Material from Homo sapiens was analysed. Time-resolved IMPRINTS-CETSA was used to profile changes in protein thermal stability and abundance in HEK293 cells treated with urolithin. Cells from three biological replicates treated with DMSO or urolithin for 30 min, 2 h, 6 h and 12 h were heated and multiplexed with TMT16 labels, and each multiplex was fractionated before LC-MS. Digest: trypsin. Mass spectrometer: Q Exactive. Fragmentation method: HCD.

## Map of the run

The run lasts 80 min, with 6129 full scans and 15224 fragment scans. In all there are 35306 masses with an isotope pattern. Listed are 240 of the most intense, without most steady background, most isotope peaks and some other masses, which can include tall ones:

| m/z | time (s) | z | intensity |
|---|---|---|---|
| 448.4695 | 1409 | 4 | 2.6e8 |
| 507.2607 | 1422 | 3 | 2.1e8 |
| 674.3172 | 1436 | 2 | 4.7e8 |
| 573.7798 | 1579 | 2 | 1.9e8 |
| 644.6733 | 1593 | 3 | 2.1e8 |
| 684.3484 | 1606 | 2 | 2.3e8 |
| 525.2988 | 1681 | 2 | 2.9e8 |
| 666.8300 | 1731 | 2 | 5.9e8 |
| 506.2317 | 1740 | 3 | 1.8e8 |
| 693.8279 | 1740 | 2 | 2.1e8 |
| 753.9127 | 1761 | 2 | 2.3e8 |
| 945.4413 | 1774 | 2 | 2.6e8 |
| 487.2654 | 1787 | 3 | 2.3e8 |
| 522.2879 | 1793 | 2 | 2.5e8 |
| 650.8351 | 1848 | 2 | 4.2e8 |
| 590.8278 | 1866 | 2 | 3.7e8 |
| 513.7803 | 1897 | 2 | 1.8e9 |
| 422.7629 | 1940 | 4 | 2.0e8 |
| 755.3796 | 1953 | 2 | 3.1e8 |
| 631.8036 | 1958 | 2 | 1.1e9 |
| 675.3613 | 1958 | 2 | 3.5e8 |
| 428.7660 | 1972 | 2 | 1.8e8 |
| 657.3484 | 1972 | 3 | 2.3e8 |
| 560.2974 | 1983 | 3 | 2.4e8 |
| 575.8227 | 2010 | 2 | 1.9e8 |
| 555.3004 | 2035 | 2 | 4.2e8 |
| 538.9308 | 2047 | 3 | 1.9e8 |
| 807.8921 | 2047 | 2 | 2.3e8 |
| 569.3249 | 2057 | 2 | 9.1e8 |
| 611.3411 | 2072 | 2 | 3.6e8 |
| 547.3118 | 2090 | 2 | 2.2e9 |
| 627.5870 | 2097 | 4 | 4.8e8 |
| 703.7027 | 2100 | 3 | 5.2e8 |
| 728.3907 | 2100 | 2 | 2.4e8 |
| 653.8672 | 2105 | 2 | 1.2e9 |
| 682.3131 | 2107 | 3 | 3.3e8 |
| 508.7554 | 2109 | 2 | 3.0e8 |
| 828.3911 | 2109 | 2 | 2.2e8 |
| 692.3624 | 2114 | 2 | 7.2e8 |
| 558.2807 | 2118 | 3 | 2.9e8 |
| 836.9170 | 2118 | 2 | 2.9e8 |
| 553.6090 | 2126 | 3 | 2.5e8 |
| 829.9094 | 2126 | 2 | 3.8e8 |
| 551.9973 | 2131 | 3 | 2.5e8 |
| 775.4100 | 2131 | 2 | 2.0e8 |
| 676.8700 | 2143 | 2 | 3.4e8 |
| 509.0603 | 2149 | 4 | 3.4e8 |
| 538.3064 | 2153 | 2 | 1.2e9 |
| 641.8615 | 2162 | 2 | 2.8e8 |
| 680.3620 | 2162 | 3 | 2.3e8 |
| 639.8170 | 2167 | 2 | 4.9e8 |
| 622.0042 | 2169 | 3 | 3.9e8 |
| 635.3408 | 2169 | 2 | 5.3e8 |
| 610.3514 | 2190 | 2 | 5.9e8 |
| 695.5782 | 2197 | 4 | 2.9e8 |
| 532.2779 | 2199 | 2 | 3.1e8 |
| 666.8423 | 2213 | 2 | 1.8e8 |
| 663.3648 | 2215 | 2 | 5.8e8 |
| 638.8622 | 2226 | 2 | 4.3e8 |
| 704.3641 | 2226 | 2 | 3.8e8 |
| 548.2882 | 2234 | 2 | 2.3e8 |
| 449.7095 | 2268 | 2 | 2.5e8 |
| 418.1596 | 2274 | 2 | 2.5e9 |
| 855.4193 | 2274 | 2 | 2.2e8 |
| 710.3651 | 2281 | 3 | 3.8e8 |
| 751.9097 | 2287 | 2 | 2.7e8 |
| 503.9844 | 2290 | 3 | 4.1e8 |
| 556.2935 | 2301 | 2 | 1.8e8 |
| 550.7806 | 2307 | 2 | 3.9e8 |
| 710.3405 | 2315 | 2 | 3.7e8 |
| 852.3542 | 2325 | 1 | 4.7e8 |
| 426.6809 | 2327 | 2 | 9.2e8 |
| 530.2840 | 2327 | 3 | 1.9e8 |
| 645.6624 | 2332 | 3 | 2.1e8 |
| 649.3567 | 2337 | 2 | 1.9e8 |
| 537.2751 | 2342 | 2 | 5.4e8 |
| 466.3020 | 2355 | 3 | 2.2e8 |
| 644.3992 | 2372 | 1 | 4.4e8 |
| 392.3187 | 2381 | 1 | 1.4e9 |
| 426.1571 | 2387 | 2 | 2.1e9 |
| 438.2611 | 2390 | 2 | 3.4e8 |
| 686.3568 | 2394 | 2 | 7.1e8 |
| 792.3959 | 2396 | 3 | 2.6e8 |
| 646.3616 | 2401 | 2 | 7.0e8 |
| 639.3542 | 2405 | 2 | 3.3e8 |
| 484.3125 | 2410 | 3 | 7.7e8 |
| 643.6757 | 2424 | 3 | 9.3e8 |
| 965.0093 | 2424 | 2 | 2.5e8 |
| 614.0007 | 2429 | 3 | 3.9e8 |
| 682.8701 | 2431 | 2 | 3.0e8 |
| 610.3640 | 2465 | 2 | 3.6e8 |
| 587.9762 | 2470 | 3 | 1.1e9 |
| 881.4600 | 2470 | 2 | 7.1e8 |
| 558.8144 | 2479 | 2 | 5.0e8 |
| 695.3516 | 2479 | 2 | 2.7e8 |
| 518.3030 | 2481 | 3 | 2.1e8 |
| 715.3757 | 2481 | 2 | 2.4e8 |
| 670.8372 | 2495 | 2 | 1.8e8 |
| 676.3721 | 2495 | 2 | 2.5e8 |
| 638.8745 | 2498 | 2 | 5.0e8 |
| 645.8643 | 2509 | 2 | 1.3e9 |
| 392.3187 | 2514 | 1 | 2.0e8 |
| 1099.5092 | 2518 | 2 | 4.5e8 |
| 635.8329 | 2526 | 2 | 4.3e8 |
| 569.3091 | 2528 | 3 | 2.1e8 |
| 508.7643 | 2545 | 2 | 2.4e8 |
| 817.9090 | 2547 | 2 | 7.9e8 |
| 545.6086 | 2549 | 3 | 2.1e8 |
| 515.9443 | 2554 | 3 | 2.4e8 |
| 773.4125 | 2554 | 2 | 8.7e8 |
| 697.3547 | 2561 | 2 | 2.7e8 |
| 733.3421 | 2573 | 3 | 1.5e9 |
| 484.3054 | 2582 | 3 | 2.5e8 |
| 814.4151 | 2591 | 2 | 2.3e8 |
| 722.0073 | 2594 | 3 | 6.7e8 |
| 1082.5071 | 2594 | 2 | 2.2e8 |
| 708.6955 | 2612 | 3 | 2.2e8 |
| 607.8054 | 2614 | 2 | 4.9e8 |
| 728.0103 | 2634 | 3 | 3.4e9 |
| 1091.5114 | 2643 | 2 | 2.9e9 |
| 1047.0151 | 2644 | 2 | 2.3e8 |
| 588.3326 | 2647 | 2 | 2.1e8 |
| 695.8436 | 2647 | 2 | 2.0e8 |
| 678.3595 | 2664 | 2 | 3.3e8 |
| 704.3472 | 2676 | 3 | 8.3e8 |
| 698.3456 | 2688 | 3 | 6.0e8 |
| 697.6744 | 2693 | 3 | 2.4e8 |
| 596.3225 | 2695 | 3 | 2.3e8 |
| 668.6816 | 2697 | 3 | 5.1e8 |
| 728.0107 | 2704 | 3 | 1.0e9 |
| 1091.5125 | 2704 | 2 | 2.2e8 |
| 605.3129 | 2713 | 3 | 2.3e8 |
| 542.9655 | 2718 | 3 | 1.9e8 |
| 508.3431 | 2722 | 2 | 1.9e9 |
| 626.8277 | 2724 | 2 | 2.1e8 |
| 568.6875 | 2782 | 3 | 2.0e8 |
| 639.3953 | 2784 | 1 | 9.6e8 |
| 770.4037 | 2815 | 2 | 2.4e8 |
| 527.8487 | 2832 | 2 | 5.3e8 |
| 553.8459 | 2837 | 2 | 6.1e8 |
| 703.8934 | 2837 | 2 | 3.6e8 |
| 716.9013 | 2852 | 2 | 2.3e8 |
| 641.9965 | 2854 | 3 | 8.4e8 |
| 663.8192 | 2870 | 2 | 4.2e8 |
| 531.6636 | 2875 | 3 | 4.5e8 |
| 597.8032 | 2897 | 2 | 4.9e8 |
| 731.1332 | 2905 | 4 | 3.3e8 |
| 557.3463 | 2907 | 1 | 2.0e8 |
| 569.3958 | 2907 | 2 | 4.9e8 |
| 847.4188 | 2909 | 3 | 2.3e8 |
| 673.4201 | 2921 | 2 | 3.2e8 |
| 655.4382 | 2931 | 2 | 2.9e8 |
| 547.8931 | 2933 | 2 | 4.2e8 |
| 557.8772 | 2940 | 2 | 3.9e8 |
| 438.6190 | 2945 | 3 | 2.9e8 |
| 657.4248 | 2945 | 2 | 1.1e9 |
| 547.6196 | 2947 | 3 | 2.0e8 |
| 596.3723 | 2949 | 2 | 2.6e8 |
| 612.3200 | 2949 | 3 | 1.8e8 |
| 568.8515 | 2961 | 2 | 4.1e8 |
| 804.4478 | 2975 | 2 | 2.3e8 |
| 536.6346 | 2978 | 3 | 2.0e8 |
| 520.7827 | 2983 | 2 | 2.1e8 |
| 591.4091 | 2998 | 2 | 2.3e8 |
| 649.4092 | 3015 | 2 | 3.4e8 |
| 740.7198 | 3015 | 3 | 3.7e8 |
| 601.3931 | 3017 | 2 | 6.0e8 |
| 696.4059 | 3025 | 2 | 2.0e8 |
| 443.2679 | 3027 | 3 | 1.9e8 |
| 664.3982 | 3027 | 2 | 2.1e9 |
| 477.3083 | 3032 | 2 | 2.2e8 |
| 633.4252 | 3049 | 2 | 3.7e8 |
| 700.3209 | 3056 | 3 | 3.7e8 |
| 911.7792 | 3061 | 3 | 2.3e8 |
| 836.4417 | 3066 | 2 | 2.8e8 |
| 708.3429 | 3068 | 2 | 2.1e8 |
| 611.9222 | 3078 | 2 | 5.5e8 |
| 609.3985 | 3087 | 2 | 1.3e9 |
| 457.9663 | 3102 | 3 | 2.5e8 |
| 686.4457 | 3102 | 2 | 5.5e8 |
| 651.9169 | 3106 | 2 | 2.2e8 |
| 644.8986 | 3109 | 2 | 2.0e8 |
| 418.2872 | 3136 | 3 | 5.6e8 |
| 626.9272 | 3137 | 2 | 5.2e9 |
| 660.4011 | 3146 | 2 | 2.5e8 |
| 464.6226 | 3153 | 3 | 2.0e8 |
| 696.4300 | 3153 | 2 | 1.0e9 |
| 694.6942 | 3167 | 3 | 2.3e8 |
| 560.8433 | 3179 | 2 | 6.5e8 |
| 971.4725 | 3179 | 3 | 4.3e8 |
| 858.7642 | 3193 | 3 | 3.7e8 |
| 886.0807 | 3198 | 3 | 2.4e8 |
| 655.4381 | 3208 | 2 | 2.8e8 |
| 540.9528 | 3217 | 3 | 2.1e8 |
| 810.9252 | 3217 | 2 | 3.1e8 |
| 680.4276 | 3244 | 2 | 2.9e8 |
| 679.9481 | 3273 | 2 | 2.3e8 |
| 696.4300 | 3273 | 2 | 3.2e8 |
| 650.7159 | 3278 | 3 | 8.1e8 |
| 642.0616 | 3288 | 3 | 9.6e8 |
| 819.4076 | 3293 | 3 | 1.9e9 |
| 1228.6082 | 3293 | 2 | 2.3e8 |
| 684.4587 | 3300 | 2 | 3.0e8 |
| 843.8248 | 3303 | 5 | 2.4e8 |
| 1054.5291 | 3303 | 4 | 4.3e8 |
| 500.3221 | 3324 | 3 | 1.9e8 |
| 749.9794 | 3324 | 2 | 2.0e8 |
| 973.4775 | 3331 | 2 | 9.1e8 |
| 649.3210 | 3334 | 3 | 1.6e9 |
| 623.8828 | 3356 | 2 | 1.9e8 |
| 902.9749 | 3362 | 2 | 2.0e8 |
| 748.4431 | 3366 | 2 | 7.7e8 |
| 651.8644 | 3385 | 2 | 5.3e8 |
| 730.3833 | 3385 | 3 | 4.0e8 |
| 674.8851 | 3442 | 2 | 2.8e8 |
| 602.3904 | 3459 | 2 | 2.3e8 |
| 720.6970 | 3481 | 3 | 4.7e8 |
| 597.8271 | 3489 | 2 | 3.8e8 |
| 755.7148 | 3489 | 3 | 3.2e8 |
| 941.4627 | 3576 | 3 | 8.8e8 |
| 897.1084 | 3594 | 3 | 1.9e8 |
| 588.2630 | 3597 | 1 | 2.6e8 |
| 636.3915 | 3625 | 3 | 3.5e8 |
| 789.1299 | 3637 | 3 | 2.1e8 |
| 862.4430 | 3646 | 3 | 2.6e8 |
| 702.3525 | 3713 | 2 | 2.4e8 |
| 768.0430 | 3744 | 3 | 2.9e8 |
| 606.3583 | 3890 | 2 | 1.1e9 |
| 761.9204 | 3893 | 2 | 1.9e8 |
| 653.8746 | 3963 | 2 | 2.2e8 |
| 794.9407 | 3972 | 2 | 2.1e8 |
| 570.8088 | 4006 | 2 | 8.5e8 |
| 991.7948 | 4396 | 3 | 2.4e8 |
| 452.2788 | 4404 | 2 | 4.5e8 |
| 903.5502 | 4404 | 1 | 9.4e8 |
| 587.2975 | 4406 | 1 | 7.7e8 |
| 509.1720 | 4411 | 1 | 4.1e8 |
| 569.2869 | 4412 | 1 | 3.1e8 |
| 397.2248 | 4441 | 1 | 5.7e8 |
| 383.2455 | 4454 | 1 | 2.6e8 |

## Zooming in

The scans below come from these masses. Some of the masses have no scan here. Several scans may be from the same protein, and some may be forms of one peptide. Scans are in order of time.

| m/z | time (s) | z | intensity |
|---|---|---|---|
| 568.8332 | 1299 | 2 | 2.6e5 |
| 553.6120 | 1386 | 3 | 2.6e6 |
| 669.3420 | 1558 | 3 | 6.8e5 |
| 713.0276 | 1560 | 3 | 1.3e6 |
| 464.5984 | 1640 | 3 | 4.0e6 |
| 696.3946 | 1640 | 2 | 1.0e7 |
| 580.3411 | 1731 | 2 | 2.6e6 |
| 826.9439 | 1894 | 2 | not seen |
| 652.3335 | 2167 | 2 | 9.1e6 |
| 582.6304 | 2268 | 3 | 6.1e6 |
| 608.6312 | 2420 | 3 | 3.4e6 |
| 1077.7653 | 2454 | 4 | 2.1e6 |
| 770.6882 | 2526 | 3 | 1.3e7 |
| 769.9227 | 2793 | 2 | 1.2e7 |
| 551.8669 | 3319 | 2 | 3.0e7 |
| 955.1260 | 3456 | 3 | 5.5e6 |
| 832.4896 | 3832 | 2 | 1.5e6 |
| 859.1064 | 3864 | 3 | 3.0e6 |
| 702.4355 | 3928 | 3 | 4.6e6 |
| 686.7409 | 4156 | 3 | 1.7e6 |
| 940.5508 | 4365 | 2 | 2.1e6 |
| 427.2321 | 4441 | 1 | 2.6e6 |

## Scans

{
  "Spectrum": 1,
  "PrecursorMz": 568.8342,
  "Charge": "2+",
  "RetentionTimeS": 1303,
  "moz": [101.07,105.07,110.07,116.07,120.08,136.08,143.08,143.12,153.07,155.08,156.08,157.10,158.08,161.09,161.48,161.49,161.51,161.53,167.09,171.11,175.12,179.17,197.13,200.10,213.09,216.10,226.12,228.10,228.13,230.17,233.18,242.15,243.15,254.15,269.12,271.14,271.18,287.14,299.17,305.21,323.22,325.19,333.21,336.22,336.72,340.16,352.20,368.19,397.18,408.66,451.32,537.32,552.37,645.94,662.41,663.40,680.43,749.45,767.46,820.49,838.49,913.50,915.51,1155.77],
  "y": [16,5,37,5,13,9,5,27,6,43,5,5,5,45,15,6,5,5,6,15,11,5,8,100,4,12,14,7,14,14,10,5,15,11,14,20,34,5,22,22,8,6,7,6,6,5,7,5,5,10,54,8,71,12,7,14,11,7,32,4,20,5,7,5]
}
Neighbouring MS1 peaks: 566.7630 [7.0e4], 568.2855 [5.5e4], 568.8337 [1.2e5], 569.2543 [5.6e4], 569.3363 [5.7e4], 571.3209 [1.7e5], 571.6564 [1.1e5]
Ranked matches: {"AGAVASQTK[TMTpro]": "99%"}
Protein: Treacle protein (TCOF1, Q13428)
Fragment matches: 200.10: b3, 552.37: y2, 451.32: y1, 271.18: a4, 767.46: y4, 305.21: intact tag, 299.17: b4, 838.49: y5, 101.07: a2, 663.40: y3-NH3, 228.13: int(GAV), 269.12: int(ASQ-H2O), 680.43: y3, 352.20: b5-H2O, 749.45: y4-H2O, 662.41: y3-H2O, 287.14: int(ASQ), 242.15: int(AVA), 820.49: y5-H2O

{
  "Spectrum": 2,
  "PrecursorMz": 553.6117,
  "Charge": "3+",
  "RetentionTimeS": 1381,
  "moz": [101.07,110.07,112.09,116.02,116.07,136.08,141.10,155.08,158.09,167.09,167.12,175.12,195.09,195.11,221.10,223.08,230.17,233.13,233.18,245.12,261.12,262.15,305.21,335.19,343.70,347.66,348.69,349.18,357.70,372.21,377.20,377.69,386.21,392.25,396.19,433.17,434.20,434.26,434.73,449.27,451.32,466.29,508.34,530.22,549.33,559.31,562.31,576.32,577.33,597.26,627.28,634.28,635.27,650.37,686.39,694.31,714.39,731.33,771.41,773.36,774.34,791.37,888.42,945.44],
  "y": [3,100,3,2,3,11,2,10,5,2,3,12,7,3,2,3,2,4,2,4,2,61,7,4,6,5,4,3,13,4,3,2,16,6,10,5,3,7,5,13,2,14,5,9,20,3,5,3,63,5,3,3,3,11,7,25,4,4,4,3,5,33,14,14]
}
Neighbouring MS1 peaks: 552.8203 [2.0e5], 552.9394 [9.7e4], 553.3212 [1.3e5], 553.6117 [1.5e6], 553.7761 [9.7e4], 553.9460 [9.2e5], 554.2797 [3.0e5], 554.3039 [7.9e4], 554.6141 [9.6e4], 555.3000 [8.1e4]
Ranked matches: {"[TMTpro]-SGQHGPPPYGDSR": "99%"}
Protein: Death-inducer obliterator 1 (DIDO1, Q9BTC0)
Fragment matches: 110.07: immonium H, 577.33: b3, 262.15: y2, 791.37: y7, 694.31: y6, 549.33: a3, 386.21: b5++, 945.44: y9, 888.42: y8, 449.27: b2, 357.70: b4++, 175.12: y1, 136.08: immonium Y, 155.08: int(GP), 396.19: y7++, 530.22: int(PPYGD), 686.39: a4, 195.09: int(HG), 305.21: intact tag, 392.25: b1, 158.09: y1-NH3, 597.26: y5, 433.17: int(PYGD), 774.34: y7-NH3, 347.66: y6++, 434.73: b6++, 771.41: b5, 348.69: b4-H2O++, 714.39: b4, 245.12: y2-NH3, 233.13: int(PY-CO), 101.07: immonium Q, 627.28: int(PPPYGD), 349.18: b4-NH3++, 167.12: int(PP-CO), 112.09: immonium R-NH3, 773.36: y7-H2O, 377.20: b5-H2O++, 559.31: b3-H2O, 434.20: y4, 195.11: int(PP), 167.09: int(HG-CO), 261.12: int(PY), 377.69: b5-NH3++

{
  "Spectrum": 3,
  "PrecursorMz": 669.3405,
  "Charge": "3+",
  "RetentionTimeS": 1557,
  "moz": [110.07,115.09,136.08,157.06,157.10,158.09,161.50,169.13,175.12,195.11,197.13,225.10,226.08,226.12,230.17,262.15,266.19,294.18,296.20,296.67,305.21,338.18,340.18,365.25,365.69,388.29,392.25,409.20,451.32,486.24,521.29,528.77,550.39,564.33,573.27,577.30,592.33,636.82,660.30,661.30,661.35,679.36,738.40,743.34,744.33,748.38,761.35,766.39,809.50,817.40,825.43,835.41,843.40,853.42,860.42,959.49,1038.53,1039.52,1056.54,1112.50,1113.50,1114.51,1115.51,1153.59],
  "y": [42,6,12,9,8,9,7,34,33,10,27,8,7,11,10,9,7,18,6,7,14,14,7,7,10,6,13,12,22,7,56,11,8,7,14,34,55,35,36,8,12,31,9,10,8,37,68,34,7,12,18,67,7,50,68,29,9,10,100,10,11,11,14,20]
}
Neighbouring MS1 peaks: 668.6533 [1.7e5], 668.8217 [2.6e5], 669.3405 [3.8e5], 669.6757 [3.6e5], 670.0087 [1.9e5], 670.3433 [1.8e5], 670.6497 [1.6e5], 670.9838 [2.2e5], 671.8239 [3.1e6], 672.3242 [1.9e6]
Ranked matches: {"[TMTpro]-SEASSSPPVVTSSSHSR": "99%"}
Protein: Transcription factor SOX-2 (SOX2, P48431)
Fragment matches: 1056.54: y10, 860.42: y8, 761.35: y7, 835.41: b6-H2O, 521.29: b2, 592.33: b3, 853.42: b6, 110.07: immonium H, 748.38: b5-H2O, 660.30: y6, 577.30: y11++, 169.13: int(PV-CO), 766.39: b5, 175.12: y1, 679.36: b4, 959.49: y9, 197.13: int(PV), 1153.59: y11, 294.18: int(PPV), 825.43: a6, 573.27: y5, 305.21: intact tag, 392.25: b1, 528.77: y10++, 1039.52: y10-NH3, 743.34: y7-H2O, 195.11: int(PP), 1038.53: y10-H2O, 158.09: y1-NH3, 738.40: a5, 262.15: y2, 744.33: y7-NH3, 225.10: int(SH), 486.24: y4, 843.40: y8-NH3, 564.33: a3, 296.20: int(PVV)

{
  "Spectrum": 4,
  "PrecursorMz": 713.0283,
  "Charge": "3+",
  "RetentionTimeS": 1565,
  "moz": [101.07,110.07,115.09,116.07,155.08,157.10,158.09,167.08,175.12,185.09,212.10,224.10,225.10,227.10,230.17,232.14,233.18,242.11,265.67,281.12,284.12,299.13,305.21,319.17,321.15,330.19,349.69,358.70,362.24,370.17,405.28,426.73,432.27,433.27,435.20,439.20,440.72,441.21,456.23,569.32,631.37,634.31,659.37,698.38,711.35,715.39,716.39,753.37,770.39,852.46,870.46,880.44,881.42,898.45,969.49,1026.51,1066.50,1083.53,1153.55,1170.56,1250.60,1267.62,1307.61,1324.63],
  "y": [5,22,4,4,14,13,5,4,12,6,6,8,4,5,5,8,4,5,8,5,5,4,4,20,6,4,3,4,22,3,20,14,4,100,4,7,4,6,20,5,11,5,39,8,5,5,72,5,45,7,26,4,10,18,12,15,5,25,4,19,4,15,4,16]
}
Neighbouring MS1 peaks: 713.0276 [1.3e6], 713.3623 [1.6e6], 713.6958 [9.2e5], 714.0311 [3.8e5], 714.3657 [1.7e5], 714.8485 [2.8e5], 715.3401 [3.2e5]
Ranked matches: {"[TMTpro]-GAPEGPGPSGGAQGGSIHSGR": "99%"}
Protein: Sulfiredoxin-1 (SRXN1, Q9BYN0)
Fragment matches: 433.27: b2, 716.39: b5, 770.39: y8, 659.37: b4, 870.46: b7, 1083.53: y12, 110.07: immonium H, 362.24: b1, 405.28: a2, 456.23: y4, 319.17: y3, 1170.56: y13, 898.45: y9, 1324.63: y15, 1267.62: y14, 1026.51: y11, 155.08: int(GP), 157.10: int(PS-CO), 175.12: y1, 969.49: y10, 631.37: a4, 881.42: y9-NH3, 698.38: b5-H2O, 224.10: int(GPS-H2O), 232.14: y2, 852.46: b7-H2O, 439.20: y4-NH3, 212.10: int(GPG), 441.21: y9-NH3++, 185.09: int(PS), 101.07: immonium Q, 569.32: y5, 227.10: int(PE), 753.37: y8-NH3, 158.09: y1-NH3, 242.11: int(GPS), 284.12: int(PEG), 634.31: y14++, 1066.50: y12-NH3, 711.35: y16++, 880.44: y9-H2O, 1250.60: y14-NH3, 299.13: int(GPSG), 167.08: int(PS-H2O), 1307.61: y15-NH3, 225.10: int(HS), 305.21: intact tag, 440.72: y9-H2O++, 370.17: int(PSGGA)

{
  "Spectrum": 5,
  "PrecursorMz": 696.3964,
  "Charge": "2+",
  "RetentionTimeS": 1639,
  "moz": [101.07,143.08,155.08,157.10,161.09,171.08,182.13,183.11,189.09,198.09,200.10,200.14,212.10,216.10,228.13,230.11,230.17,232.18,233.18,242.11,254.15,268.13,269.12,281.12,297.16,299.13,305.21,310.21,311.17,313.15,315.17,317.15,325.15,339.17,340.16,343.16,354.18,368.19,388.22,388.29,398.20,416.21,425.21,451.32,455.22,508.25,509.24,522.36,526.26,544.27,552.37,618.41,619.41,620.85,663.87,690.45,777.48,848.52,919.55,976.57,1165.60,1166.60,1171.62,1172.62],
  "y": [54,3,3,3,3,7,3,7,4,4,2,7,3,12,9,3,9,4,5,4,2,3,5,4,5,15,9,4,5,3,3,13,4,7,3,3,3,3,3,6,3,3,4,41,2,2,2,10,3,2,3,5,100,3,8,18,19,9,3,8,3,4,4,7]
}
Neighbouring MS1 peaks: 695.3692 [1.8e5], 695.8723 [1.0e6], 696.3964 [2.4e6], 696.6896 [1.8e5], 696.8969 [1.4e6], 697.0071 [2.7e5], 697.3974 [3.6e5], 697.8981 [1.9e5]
Ranked matches: {"TSQVGAASAPAK[TMTpro]": "99%"}
Protein: Treacle protein (TCOF1, Q13428)
Fragment matches: 619.41: y3, 101.07: immonium Q, 451.32: y1, 777.48: y5, 690.45: y4, 299.13: b3-H2O, 317.15: b3, 216.10: int(SQ), 522.36: y2, 228.13: int(QV), 848.52: y6, 305.21: intact tag, 976.57: y8, 200.14: int(QV-CO), 171.08: b2-H2O, 297.16: int(SQV-H2O), 189.09: b2, 198.09: int(SQ-H2O), 398.20: b4-H2O, 416.21: b4, 919.55: y7, 230.11: int(AAS), 315.17: int(SQV), 526.26: b6-H2O, 212.10: int(AAS-H2O), 157.10: int(VG), 143.08: int(AA), 388.22: a4, 161.09: a2, 455.22: b5-H2O, 544.27: b6, 200.10: int(GAA)

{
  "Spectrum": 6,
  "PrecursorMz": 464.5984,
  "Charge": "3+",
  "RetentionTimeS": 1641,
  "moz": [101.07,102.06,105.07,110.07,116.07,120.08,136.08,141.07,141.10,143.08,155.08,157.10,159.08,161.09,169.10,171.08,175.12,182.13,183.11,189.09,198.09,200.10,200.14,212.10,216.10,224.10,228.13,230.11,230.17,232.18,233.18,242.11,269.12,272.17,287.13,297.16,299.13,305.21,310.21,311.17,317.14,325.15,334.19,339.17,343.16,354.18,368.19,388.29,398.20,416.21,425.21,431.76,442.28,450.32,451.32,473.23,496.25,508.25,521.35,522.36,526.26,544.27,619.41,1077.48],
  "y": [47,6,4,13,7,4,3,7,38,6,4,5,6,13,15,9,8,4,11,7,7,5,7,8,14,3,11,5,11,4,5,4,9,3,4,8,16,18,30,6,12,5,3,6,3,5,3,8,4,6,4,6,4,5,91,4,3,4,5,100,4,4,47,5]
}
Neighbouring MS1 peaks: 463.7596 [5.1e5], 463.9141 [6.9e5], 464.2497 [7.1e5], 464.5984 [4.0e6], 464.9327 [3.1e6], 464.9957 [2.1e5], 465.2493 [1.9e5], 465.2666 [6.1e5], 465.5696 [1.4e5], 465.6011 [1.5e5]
Same neutral mass as scan 5, in a different charge state and at about the same time. Shared peaks include that scan's b2, b3, b4, b6, y1, y2 and y3.
Ranked matches: {"TSQVGAASAPAK[TMTpro]": "99%"}
Protein: Treacle protein (TCOF1, Q13428)
Fragment matches: 522.36: y2, 451.32: y1, 619.41: y3, 101.07: immonium Q, 141.10: int(AP-CO), 310.21: y3++, 305.21: intact tag, 299.13: b3-H2O, 169.10: int(AP), 216.10: int(SQ), 161.09: a2, 317.14: b3, 228.13: int(QV), 171.08: b2-H2O, 212.10: int(AAS-H2O), 198.09: int(SQ-H2O), 200.14: int(QV-CO), 141.07: int(AS-H2O), 189.09: b2, 143.08: int(AA), 159.08: int(AS), 416.21: b4, 200.10: int(GAA), 157.10: int(VG), 230.11: int(AAS), 473.23: b5, 526.26: b6-H2O, 287.13: int(GAAS), 544.27: b6, 398.20: b4-H2O

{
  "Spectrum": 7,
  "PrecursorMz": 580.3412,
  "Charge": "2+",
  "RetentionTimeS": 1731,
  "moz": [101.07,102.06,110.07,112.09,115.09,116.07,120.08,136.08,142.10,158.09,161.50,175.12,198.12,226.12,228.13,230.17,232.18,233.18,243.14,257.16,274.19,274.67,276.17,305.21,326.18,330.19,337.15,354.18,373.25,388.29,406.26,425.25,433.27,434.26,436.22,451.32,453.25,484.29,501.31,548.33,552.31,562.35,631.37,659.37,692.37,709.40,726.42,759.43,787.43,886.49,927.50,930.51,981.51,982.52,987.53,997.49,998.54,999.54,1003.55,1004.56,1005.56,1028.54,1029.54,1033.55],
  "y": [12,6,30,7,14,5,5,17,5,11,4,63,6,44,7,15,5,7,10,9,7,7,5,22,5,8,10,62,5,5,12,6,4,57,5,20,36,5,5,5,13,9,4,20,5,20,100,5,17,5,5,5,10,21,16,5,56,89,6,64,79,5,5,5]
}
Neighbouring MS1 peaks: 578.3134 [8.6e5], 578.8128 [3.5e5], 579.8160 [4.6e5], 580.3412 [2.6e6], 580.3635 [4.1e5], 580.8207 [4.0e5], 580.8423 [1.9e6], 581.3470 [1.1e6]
Ranked matches: {"[TMTpro]-EPQQVVR": "98%"}
Protein: Alpha-ketoglutarate-dependent dioxygenase alkB homolog 3 (ALKBH3, Q96Q83)
Fragment matches: 726.42: y6, 175.12: y1, 354.18: int(PQQ), 434.26: b1, 453.25: int(PQQV), 305.21: intact tag, 659.37: b3, 709.40: y6-NH3, 787.43: b4, 552.31: int(PQQVV), 101.07: immonium Q, 406.26: a1, 158.09: y1-NH3, 257.16: y2-NH3, 274.19: y2, 112.09: immonium R-NH3, 102.06: immonium E, 373.25: y3, 501.31: y4, 759.43: a4, 484.29: y4-NH3, 886.49: b5, 631.37: a3

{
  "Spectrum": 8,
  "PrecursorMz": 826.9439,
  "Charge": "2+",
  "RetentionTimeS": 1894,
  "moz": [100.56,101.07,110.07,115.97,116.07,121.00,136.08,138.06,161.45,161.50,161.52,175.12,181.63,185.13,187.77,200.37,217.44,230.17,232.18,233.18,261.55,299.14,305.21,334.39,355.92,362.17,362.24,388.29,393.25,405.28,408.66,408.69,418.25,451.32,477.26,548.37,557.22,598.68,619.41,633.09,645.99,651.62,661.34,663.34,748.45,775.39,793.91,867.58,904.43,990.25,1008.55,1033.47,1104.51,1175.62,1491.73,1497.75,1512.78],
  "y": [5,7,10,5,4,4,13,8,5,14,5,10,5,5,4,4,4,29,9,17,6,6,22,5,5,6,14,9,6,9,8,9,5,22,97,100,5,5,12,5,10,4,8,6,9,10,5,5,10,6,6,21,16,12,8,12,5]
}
Ranked matches: {"[TMTpro]-GDPSNEEAPK[TMTpro] via the M+1 peak": "99%"}
Protein: Death-inducer obliterator 1 (DIDO1, Q9BTC0)
Fragment matches: 548.37: y2, 477.26: b2, 451.32: y1, 305.21: intact tag, 1033.47: b7, 1104.51: b8, 362.24: b1, 619.41: y3, 1175.62: y8, 904.43: b6, 775.39: b5, 748.45: y4, 661.34: b4, 299.14: int(PSN), 557.22: int(PSNEE)

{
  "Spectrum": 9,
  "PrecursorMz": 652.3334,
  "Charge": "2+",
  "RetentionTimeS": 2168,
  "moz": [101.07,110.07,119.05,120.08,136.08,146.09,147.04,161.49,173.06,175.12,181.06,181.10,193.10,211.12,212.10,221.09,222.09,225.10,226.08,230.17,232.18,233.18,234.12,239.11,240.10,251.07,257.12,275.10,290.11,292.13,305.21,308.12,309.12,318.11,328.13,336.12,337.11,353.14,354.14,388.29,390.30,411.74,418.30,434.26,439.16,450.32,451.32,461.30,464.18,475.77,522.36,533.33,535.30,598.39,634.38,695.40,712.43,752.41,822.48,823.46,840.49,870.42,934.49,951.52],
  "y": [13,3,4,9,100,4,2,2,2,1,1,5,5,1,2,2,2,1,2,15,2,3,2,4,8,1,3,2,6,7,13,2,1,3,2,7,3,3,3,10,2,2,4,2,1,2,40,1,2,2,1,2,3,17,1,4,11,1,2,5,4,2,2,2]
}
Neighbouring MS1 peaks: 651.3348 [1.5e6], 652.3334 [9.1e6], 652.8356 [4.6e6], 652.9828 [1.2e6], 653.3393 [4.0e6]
Ranked matches: {"DGYQQNFK[TMTpro]": "99%"}
Protein: Caprin-1 (CAPRIN1, Q14444)
Fragment matches: 136.08: immonium Y, 451.32: y1, 598.39: y2, 101.07: immonium Q, 305.21: intact tag, 712.43: y3, 120.08: immonium F, 336.12: b3, 292.13: int(YQ), 193.10: int(GY-CO), 823.46: y4-NH3, 695.40: y3-NH3, 840.49: y4, 257.12: int(QQ), 318.11: b3-H2O, 221.09: int(GY), 308.12: a3, 173.06: b2, 951.52: y5-NH3, 822.48: y4-H2O, 464.18: b4

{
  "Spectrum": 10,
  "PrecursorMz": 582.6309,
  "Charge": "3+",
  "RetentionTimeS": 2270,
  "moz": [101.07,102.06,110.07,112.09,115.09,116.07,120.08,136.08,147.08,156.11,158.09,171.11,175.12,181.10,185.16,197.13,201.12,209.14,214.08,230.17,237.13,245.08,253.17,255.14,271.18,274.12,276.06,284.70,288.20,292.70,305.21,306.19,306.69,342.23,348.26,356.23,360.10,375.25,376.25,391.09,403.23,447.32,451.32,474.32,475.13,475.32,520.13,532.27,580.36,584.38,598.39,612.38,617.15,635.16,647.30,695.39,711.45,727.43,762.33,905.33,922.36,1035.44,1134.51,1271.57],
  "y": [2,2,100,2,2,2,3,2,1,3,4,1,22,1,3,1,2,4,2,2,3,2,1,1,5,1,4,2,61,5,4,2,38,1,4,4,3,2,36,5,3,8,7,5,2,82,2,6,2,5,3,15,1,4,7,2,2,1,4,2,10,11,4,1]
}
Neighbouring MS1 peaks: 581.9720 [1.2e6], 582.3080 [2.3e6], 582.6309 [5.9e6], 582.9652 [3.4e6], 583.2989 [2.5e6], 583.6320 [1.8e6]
Ranked matches: {"[TMTpro]-AVHVIC[Carbamidomethyl]DDEDIR": "99%"}
Protein: Filamin-C (FLNC, Q14315)
Fragment matches: 110.07: immonium H, 475.32: b2, 288.20: y2, 306.69: b3++, 376.25: b1, 175.12: y1, 612.38: b3, 1035.44: y8, 922.36: y7, 447.32: a2, 647.30: y5, 532.27: y4, 584.38: a3, 271.18: y2-NH3, 391.09: int(C[Carbamidomethyl]DD), 158.09: y1-NH3, 348.26: a1, 209.14: int(VH-CO), 305.21: intact tag, 356.23: b4++, 762.33: y6, 276.06: int(C[Carbamidomethyl]D), 1134.51: y9, 237.13: int(VH), 360.10: int(DDE), 403.23: y3, 102.06: immonium E, 112.09: immonium R-NH3, 905.33: y7-NH3, 520.13: int(C[Carbamidomethyl]DDE), 711.45: b4, 245.08: int(DE), 475.13: int(DDED), 274.12: int(IC[Carbamidomethyl]), 1271.57: y10

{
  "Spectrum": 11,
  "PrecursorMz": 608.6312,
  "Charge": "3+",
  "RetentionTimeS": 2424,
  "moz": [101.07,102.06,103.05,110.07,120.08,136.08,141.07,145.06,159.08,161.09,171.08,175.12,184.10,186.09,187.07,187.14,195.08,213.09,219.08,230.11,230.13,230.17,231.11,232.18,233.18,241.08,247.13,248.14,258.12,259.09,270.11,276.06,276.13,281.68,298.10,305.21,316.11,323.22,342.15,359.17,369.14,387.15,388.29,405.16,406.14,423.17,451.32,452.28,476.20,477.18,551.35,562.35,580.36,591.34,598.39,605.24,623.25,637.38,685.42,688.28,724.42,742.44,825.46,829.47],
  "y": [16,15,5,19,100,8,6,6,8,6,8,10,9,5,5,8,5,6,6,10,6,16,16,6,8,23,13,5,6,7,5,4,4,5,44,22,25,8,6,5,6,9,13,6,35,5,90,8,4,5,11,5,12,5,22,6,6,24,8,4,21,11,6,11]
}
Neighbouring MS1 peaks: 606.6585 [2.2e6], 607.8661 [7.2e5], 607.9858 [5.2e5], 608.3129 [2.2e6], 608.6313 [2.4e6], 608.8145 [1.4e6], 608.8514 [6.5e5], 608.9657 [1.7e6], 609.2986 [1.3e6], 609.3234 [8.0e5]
Ranked matches: {"QFM[Oxidation]AETQFTSGEK[TMTpro]": "99%"}
Protein: Caprin-1 (CAPRIN1, Q14444)
Fragment matches: 120.08: immonium F, 451.32: y1, 406.14: b3-NH3, 637.38: y3, 305.21: intact tag, 724.42: y4, 101.07: a1, 102.06: immonium E, 580.36: y2, 230.11: int(TQ), 159.08: int(GE-CO), 145.06: int(SG), 605.24: b5-H2O, 219.08: int(M[Oxidation]A), 825.46: y5, 623.25: b5, 405.16: b3-H2O, 258.12: b2-H2O, 477.18: b4-NH3, 248.14: a2, 562.35: y2-H2O, 187.07: int(GE), 423.17: b3, 281.68: y2-H2O++, 359.17: b3-CH4SO, 276.13: b2, 476.20: b4-H2O

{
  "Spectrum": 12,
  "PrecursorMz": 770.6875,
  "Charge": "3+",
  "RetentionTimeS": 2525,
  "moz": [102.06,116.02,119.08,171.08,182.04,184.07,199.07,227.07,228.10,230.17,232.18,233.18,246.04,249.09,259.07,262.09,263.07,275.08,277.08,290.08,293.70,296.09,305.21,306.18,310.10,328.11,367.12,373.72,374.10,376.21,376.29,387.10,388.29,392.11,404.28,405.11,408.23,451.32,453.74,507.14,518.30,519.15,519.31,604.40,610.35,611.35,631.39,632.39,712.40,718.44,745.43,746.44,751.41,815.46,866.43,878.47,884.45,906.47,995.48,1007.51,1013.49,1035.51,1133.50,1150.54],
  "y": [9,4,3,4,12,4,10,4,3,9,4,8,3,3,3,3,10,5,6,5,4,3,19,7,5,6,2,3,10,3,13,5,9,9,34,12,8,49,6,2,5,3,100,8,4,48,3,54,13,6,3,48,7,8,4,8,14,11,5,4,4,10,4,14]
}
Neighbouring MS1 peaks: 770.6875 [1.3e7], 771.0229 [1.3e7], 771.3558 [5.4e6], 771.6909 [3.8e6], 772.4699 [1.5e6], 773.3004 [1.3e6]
Ranked matches: {"[TMTpro]-VDINC[Carbamidomethyl]EDM[Oxidation]EDGTC[Carbamidomethyl]K[TMTpro]": "99%"}
Protein: Filamin-C (FLNC, Q14315)
Fragment matches: 519.31: b2, 632.39: b3, 451.32: y1, 611.35: y2, 746.44: b4, 404.28: b1, 305.21: intact tag, 1150.54: b7, 884.45: y5, 712.40: y3, 376.29: a1, 405.11: int(C[Carbamidomethyl]ED), 906.47: b5, 374.10: int(EDM[Oxidation]-H2O), 263.07: int(DM[Oxidation]), 1035.51: b6, 102.06: immonium E, 392.11: int(EDM[Oxidation]), 878.47: a5, 604.40: a3, 306.18: y2++, 751.41: y4-H2O, 718.44: a4, 277.08: int(M[Oxidation]E), 290.08: int(C[Carbamidomethyl]E), 387.10: int(C[Carbamidomethyl]ED-H2O), 275.08: int(NC[Carbamidomethyl]), 995.48: y6-H2O, 1013.49: y6, 866.43: y5-H2O, 1007.51: a6, 1133.50: b7-NH3, 262.09: int(TC[Carbamidomethyl]), 259.07: int(M[Oxidation]E-H2O), 249.09: int(M[Oxidation]E-CO), 519.15: int(NC[Carbamidomethyl]ED), 376.21: y4-H2O++, 507.14: int(DM[Oxidation]ED)

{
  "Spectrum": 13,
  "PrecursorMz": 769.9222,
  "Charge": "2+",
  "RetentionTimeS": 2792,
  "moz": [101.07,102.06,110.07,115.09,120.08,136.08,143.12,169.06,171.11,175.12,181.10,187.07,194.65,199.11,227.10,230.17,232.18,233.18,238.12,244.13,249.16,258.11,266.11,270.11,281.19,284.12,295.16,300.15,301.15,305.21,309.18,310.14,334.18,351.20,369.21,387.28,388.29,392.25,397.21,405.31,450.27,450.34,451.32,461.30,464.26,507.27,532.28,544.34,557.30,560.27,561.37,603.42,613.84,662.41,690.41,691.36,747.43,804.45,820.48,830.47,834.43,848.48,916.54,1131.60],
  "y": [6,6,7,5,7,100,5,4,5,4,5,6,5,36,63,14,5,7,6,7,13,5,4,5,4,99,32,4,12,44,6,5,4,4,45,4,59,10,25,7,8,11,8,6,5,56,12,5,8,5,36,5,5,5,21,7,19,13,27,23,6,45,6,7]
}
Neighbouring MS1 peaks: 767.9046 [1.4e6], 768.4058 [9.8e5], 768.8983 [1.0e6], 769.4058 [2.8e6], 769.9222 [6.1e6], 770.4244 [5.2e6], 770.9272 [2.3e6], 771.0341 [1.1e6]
Ranked matches: {"K[TMTpro]QEGTPEGLYL": "80%"}
Protein: 26S proteasome regulatory subunit 4 (PSMC1, P62191), if the peptide is right
Fragment matches: 136.08: immonium Y, 284.12: int(PEG), 848.48: b5, 305.21: intact tag, 561.37: b2, 295.16: y2, 820.48: a5, 397.21: int(PEGL), 830.47: b5-H2O, 690.41: b3, 747.43: b4, 557.30: b8-H2O++, 1131.60: b8, 405.31: a1, 691.36: y6, 102.06: immonium E, 101.07: immonium Q, 560.27: int(PEGLY), 464.26: b6-H2O++, 662.41: a3, 613.84: b9-H2O++, 544.34: b2-NH3, 300.15: int(EGL), 334.18: int(GLY), 266.11: int(PEG-H2O)

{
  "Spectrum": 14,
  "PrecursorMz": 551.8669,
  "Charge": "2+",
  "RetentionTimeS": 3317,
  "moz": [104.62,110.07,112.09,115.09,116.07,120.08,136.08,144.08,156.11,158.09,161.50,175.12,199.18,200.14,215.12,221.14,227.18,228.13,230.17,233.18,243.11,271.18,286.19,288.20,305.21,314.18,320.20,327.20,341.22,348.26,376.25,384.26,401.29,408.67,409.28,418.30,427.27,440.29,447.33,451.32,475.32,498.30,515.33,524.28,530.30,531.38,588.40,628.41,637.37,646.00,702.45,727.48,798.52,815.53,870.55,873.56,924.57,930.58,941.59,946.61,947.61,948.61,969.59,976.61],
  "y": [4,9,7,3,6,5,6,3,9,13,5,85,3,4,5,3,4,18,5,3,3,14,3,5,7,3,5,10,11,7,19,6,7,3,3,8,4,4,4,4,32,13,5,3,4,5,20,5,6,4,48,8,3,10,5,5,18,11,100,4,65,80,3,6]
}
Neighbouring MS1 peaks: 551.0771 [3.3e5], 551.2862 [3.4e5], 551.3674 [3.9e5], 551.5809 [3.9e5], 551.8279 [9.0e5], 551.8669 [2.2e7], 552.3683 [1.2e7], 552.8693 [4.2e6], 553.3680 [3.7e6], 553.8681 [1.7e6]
Ranked matches: {"[TMTpro]-AVLNLLR": "99%"}
Protein: Ubiquitin carboxyl-terminal hydrolase 9X (USP9X, Q93008)
Fragment matches: 175.12: y1, 702.45: b4, 475.32: b2, 588.40: b3, 376.25: b1, 271.18: y2-NH3, 498.30: y4-NH3, 158.09: y1-NH3, 341.22: int(LNL), 327.20: int(VLN), 815.53: b5, 727.48: y6, 305.21: intact tag, 348.26: a1, 112.09: immonium R-NH3, 401.29: y3, 384.26: y3-NH3, 628.41: y5, 288.20: y2, 515.33: y4, 440.29: int(VLNL), 447.33: a2

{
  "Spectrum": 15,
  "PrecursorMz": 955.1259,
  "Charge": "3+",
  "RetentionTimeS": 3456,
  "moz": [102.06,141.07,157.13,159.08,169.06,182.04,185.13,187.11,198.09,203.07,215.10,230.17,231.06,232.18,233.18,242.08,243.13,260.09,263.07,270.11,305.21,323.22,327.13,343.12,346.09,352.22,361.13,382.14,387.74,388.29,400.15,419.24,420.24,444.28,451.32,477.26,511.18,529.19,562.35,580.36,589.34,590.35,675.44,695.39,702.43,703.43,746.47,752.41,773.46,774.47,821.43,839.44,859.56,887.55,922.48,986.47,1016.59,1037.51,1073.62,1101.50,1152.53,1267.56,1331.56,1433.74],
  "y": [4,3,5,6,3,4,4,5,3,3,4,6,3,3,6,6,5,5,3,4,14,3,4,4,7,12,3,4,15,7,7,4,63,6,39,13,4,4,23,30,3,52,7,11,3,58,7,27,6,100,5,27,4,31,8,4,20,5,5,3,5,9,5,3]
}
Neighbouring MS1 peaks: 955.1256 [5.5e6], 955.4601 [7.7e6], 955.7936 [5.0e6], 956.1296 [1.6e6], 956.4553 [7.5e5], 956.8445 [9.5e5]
Ranked matches: {"[TMTpro]-N[Deamidated]GILAIEGTGSDVDDDM[Oxidation]SGDEK[TMTpro]": "99%"}
Protein: Ubiquitin carboxyl-terminal hydrolase 9X (USP9X, Q93008)
Fragment matches: 774.47: b5, 420.24: b1, 703.43: b4, 590.35: b3, 451.32: y1, 887.55: b6, 580.36: y2, 752.41: y4, 839.44: y5, 562.35: a3, 1016.59: b7, 305.21: intact tag, 477.26: b2, 695.39: y3, 1267.56: y9-CH4SO, 922.48: y6-CH4SO, 675.44: a4, 346.09: int(DDD), 746.47: a5, 159.08: int(GT), 242.08: int(GSD-H2O), 187.11: int(DV-CO), 1037.51: y7-CH4SO, 1073.62: b8, 821.43: y5-H2O, 1152.53: y8-CH4SO, 243.13: int(IE), 260.09: int(GSD), 1331.56: y9, 157.13: int(LA-CO), 859.56: a6, 185.13: int(LA), 215.10: int(DV), 986.47: y6, 102.06: immonium E, 361.13: int(TGSD), 263.07: int(DM[Oxidation]), 203.07: int(SD), 231.06: int(DD), 141.07: int(GT-H2O), 1101.50: y7, 1433.74: b12

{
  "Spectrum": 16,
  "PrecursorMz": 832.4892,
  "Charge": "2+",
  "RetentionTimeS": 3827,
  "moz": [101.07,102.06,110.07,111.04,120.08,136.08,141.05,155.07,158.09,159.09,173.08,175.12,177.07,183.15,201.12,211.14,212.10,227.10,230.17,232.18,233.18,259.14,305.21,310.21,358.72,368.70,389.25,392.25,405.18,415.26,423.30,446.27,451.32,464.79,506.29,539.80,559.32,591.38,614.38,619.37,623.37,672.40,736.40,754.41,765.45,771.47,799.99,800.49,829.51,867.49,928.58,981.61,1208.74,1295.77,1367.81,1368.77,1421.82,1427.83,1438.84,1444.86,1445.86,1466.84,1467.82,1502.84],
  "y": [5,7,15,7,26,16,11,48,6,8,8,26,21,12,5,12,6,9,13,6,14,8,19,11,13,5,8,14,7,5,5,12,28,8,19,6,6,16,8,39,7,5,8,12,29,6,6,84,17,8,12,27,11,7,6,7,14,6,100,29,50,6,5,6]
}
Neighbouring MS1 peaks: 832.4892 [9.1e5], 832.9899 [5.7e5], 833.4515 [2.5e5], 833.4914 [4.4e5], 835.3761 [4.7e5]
Ranked matches: {"[TMTpro]-SGGLPLVLSM[Oxidation]LTR": "99%"}
Protein: Ubiquitin carboxyl-terminal hydrolase 9X (USP9X, Q93008)
Fragment matches: 800.49: p-CH4SO++, 619.37: b4, 981.61: y9-CH4SO, 175.12: y1, 305.21: intact tag, 506.29: b3, 829.51: b6, 591.38: a4, 392.25: b1, 928.58: b7, 1208.74: y12-CH4SO, 389.25: y3, 259.14: y2-NH3, 736.40: y6, 158.09: y1-NH3, 771.47: y7-CH4SO, 559.32: y5-CH4SO, 368.70: y6++, 672.40: y6-CH4SO

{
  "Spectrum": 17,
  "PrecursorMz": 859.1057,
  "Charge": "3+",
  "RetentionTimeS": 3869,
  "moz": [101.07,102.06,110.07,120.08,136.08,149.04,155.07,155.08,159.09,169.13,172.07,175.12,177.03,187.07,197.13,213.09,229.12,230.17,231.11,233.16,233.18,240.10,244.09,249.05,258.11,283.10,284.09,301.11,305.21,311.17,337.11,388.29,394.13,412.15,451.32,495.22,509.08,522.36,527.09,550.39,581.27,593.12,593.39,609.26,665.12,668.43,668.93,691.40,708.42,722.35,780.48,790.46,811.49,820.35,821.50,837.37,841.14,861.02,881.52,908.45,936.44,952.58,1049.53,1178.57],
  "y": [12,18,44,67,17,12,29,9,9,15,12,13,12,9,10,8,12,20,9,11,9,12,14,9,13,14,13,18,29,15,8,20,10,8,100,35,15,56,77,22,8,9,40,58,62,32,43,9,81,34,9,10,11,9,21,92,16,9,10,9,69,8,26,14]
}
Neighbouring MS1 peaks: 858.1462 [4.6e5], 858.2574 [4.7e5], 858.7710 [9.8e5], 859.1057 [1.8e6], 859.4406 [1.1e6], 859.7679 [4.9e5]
Ranked matches: unidentified

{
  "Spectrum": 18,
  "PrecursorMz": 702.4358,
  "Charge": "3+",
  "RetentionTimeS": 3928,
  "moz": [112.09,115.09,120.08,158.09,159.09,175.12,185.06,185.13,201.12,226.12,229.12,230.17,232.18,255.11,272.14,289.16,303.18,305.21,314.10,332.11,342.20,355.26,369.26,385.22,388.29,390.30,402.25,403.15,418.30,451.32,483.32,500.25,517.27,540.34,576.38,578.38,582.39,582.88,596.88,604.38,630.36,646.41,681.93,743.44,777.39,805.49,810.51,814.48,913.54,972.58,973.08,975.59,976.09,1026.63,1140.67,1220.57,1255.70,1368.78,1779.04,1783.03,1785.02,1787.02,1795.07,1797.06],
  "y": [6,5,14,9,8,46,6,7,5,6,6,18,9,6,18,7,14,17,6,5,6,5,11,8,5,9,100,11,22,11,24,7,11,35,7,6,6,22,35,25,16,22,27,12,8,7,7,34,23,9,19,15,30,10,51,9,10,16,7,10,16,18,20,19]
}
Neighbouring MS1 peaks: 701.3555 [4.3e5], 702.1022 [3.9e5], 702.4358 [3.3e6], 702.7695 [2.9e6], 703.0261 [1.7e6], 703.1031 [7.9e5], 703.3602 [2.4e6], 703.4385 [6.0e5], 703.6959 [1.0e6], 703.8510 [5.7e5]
Ranked matches: {"[TMTpro]-K[TMTpro]LDNLVAILDINR": "99%"}
Protein: Transketolase (TKT, P29401)
Fragment matches: 402.25: y3, 1140.67: y10, 175.12: y1, 540.34: b4++, 596.88: b5++, 814.48: y7, 681.93: b7++, 483.32: b3++, 913.54: y8, 646.41: b6++, 272.14: y2-NH3, 305.21: intact tag, 1368.78: y12, 630.36: y5, 743.44: y6, 517.27: y4, 369.26: b1++, 1026.63: y9, 1255.70: y11, 158.09: y1-NH3, 385.22: y3-NH3, 289.16: y2, 500.25: y4-NH3, 185.13: int(AI), 112.09: immonium R-NH3, 229.12: int(LD), 342.20: int(ILD), 201.12: int(LD-CO)

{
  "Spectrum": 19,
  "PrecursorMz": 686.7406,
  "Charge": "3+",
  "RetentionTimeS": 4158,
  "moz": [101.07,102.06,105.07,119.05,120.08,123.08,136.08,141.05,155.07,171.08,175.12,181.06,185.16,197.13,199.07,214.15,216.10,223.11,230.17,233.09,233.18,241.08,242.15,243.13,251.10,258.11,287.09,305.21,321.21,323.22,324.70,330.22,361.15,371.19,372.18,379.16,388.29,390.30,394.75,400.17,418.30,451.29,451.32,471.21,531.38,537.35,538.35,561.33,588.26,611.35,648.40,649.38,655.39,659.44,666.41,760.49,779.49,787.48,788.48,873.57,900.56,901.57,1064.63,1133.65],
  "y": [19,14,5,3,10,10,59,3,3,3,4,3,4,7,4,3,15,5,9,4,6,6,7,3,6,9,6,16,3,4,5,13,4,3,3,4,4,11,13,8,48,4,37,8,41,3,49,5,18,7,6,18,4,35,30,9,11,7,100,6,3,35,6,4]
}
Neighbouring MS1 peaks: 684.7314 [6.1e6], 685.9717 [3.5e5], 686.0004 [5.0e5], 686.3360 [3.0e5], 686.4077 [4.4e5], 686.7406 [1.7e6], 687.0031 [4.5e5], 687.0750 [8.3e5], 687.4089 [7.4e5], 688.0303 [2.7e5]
Ranked matches: {"[TMTpro]-IIQEIYSQIQSK[TMTpro]": "99%"}
Protein: Transketolase (TKT, P29401)
Fragment matches: 788.48: b4, 136.08: immonium Y, 538.35: y2, 418.30: b1, 531.38: b2, 451.32: y1, 901.57: b5, 659.44: b3, 666.41: y3, 101.07: immonium Q, 649.38: y3-NH3, 305.21: intact tag, 216.10: int(SQ), 102.06: immonium E, 779.49: y4, 390.30: a1, 760.49: a4, 258.11: int(QE), 242.15: int(IQ), 648.40: y3-H2O, 251.10: int(YS), 873.57: a5, 1064.63: b6, 324.70: y3-H2O++, 223.11: int(YS-CO), 379.16: int(YSQ), 233.09: int(YS-H2O), 361.15: int(YSQ-H2O), 1133.65: b7-H2O, 214.15: int(IQ-CO), 371.19: int(IQE), 243.13: int(EI)

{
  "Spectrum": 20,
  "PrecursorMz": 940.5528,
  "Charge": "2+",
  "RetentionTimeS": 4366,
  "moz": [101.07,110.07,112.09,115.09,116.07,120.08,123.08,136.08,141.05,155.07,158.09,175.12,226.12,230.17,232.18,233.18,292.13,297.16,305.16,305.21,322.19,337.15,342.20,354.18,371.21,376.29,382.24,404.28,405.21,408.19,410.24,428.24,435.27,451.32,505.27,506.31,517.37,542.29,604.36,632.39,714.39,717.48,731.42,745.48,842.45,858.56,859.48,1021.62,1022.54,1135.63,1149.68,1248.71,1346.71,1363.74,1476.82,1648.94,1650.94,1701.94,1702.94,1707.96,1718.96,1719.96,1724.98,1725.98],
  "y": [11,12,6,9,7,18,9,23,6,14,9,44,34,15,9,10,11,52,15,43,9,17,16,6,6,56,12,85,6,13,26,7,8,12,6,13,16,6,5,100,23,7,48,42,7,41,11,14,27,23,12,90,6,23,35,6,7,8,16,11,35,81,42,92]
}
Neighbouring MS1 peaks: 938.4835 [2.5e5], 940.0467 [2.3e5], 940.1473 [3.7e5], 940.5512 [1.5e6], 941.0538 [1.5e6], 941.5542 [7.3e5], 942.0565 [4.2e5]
Ranked matches: {"[TMTpro]-VLDIIYQPQAIFR": "99%"}
Protein: Notchless protein homolog 1 (NLE1, Q9NVX2)
Fragment matches: 632.39: b3, 1248.71: y10, 404.28: b1, 376.29: a1, 297.16: int(PQA), 731.42: y6, 175.12: y1, 305.21: intact tag, 745.48: b4, 858.56: b5, 1476.82: y12, 226.12: int(QP), 1022.54: y8, 410.24: int(PQAI), 1135.63: y9, 714.39: y6-NH3, 1363.74: y11, 136.08: immonium Y, 120.08: immonium F, 342.20: int(LDI), 517.37: b2, 305.16: y2-NH3, 1021.62: b6, 506.31: y4, 1149.68: b7, 859.48: y7, 101.07: immonium Q, 292.13: int(YQ), 158.09: y1-NH3, 322.19: y2, 435.27: y3, 717.48: a4, 842.45: y7-NH3, 505.27: int(DIIY), 1346.71: y11-NH3, 405.21: int(IYQ), 112.09: immonium R-NH3, 354.18: int(QPQ)

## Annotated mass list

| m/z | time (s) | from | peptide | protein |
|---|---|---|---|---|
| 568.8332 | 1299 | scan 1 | AGAVASQTK[TMTpro] | TCOF1 |
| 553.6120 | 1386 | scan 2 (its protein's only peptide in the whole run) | [TMTpro]-SGQHGPPPYGDSR | DIDO1 (rests on one peptide) |
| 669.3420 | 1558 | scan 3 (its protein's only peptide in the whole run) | [TMTpro]-SEASSSPPVVTSSSHSR | SOX2 (rests on one peptide) |
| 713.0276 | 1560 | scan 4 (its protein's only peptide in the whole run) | [TMTpro]-GAPEGPGPSGGAQGGSIHSGR | SRXN1 (rests on one peptide) |
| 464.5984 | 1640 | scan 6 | TSQVGAASAPAK[TMTpro] | TCOF1 |
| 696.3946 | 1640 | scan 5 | TSQVGAASAPAK[TMTpro] | TCOF1 |
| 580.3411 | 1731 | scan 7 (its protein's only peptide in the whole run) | [TMTpro]-EPQQVVR | ALKBH3 (rests on one peptide) |
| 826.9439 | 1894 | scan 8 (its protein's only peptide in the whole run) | [TMTpro]-GDPSNEEAPK[TMTpro] via the M+1 peak | DIDO1 (rests on one peptide) |
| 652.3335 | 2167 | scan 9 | DGYQQNFK[TMTpro] | CAPRIN1 |
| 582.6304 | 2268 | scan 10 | [TMTpro]-AVHVIC[Carbamidomethyl]DDEDIR | FLNC |
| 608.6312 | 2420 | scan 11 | QFM[Oxidation]AETQFTSGEK[TMTpro] | CAPRIN1 |
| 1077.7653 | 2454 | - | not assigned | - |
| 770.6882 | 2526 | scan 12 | [TMTpro]-VDINC[Carbamidomethyl]EDM[Oxidation]EDGTC[Carbamidomethyl]K[TMTpro] | FLNC |
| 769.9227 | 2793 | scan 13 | K[TMTpro]QEGTPEGLYL (uncertain) | PSMC1, if the peptide is right |
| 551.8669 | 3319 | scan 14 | [TMTpro]-AVLNLLR | USP9X |
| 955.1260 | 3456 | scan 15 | [TMTpro]-N[Deamidated]GILAIEGTGSDVDDDM[Oxidation]SGDEK[TMTpro] | USP9X |
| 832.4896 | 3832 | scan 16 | [TMTpro]-SGGLPLVLSM[Oxidation]LTR | USP9X |
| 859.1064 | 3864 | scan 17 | not assigned | - |
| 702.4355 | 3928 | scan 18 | [TMTpro]-K[TMTpro]LDNLVAILDINR | TKT |
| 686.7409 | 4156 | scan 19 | [TMTpro]-IIQEIYSQIQSK[TMTpro] | TKT |
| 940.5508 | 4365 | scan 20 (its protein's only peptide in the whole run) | [TMTpro]-VLDIIYQPQAIFR | NLE1 (rests on one peptide) |
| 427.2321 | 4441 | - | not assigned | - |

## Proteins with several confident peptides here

- Scans 1, 5 and 6: 2 peptides of Treacle protein (TCOF1, Q13428). These scans cover residues 323-331 and 368-379 of its 1488 residues.
- Scans 2 and 8: 2 peptides of Death-inducer obliterator 1 (DIDO1, Q9BTC0). These scans cover residues 5-14 and 1812-1824 of its 2240 residues.
- Scans 9 and 11: 2 peptides of Caprin-1 (CAPRIN1, Q14444). These scans cover residues 298-310 and 668-675 of its 709 residues.
- Scans 10 and 12: 2 peptides of Filamin-C (FLNC, Q14315). These scans cover residues 639-650 and 2084-2097 of its 2725 residues.
- Scans 14, 15 and 16: 3 peptides of Ubiquitin carboxyl-terminal hydrolase 9X (USP9X, Q93008). These scans cover residues 1120-1132, 1583-1604 and 2159-2165 of its 2554 residues.
- Scans 18 and 19: 2 peptides of Transketolase (TKT, P29401). These scans cover residues 174-186 and 270-281 of its 623 residues.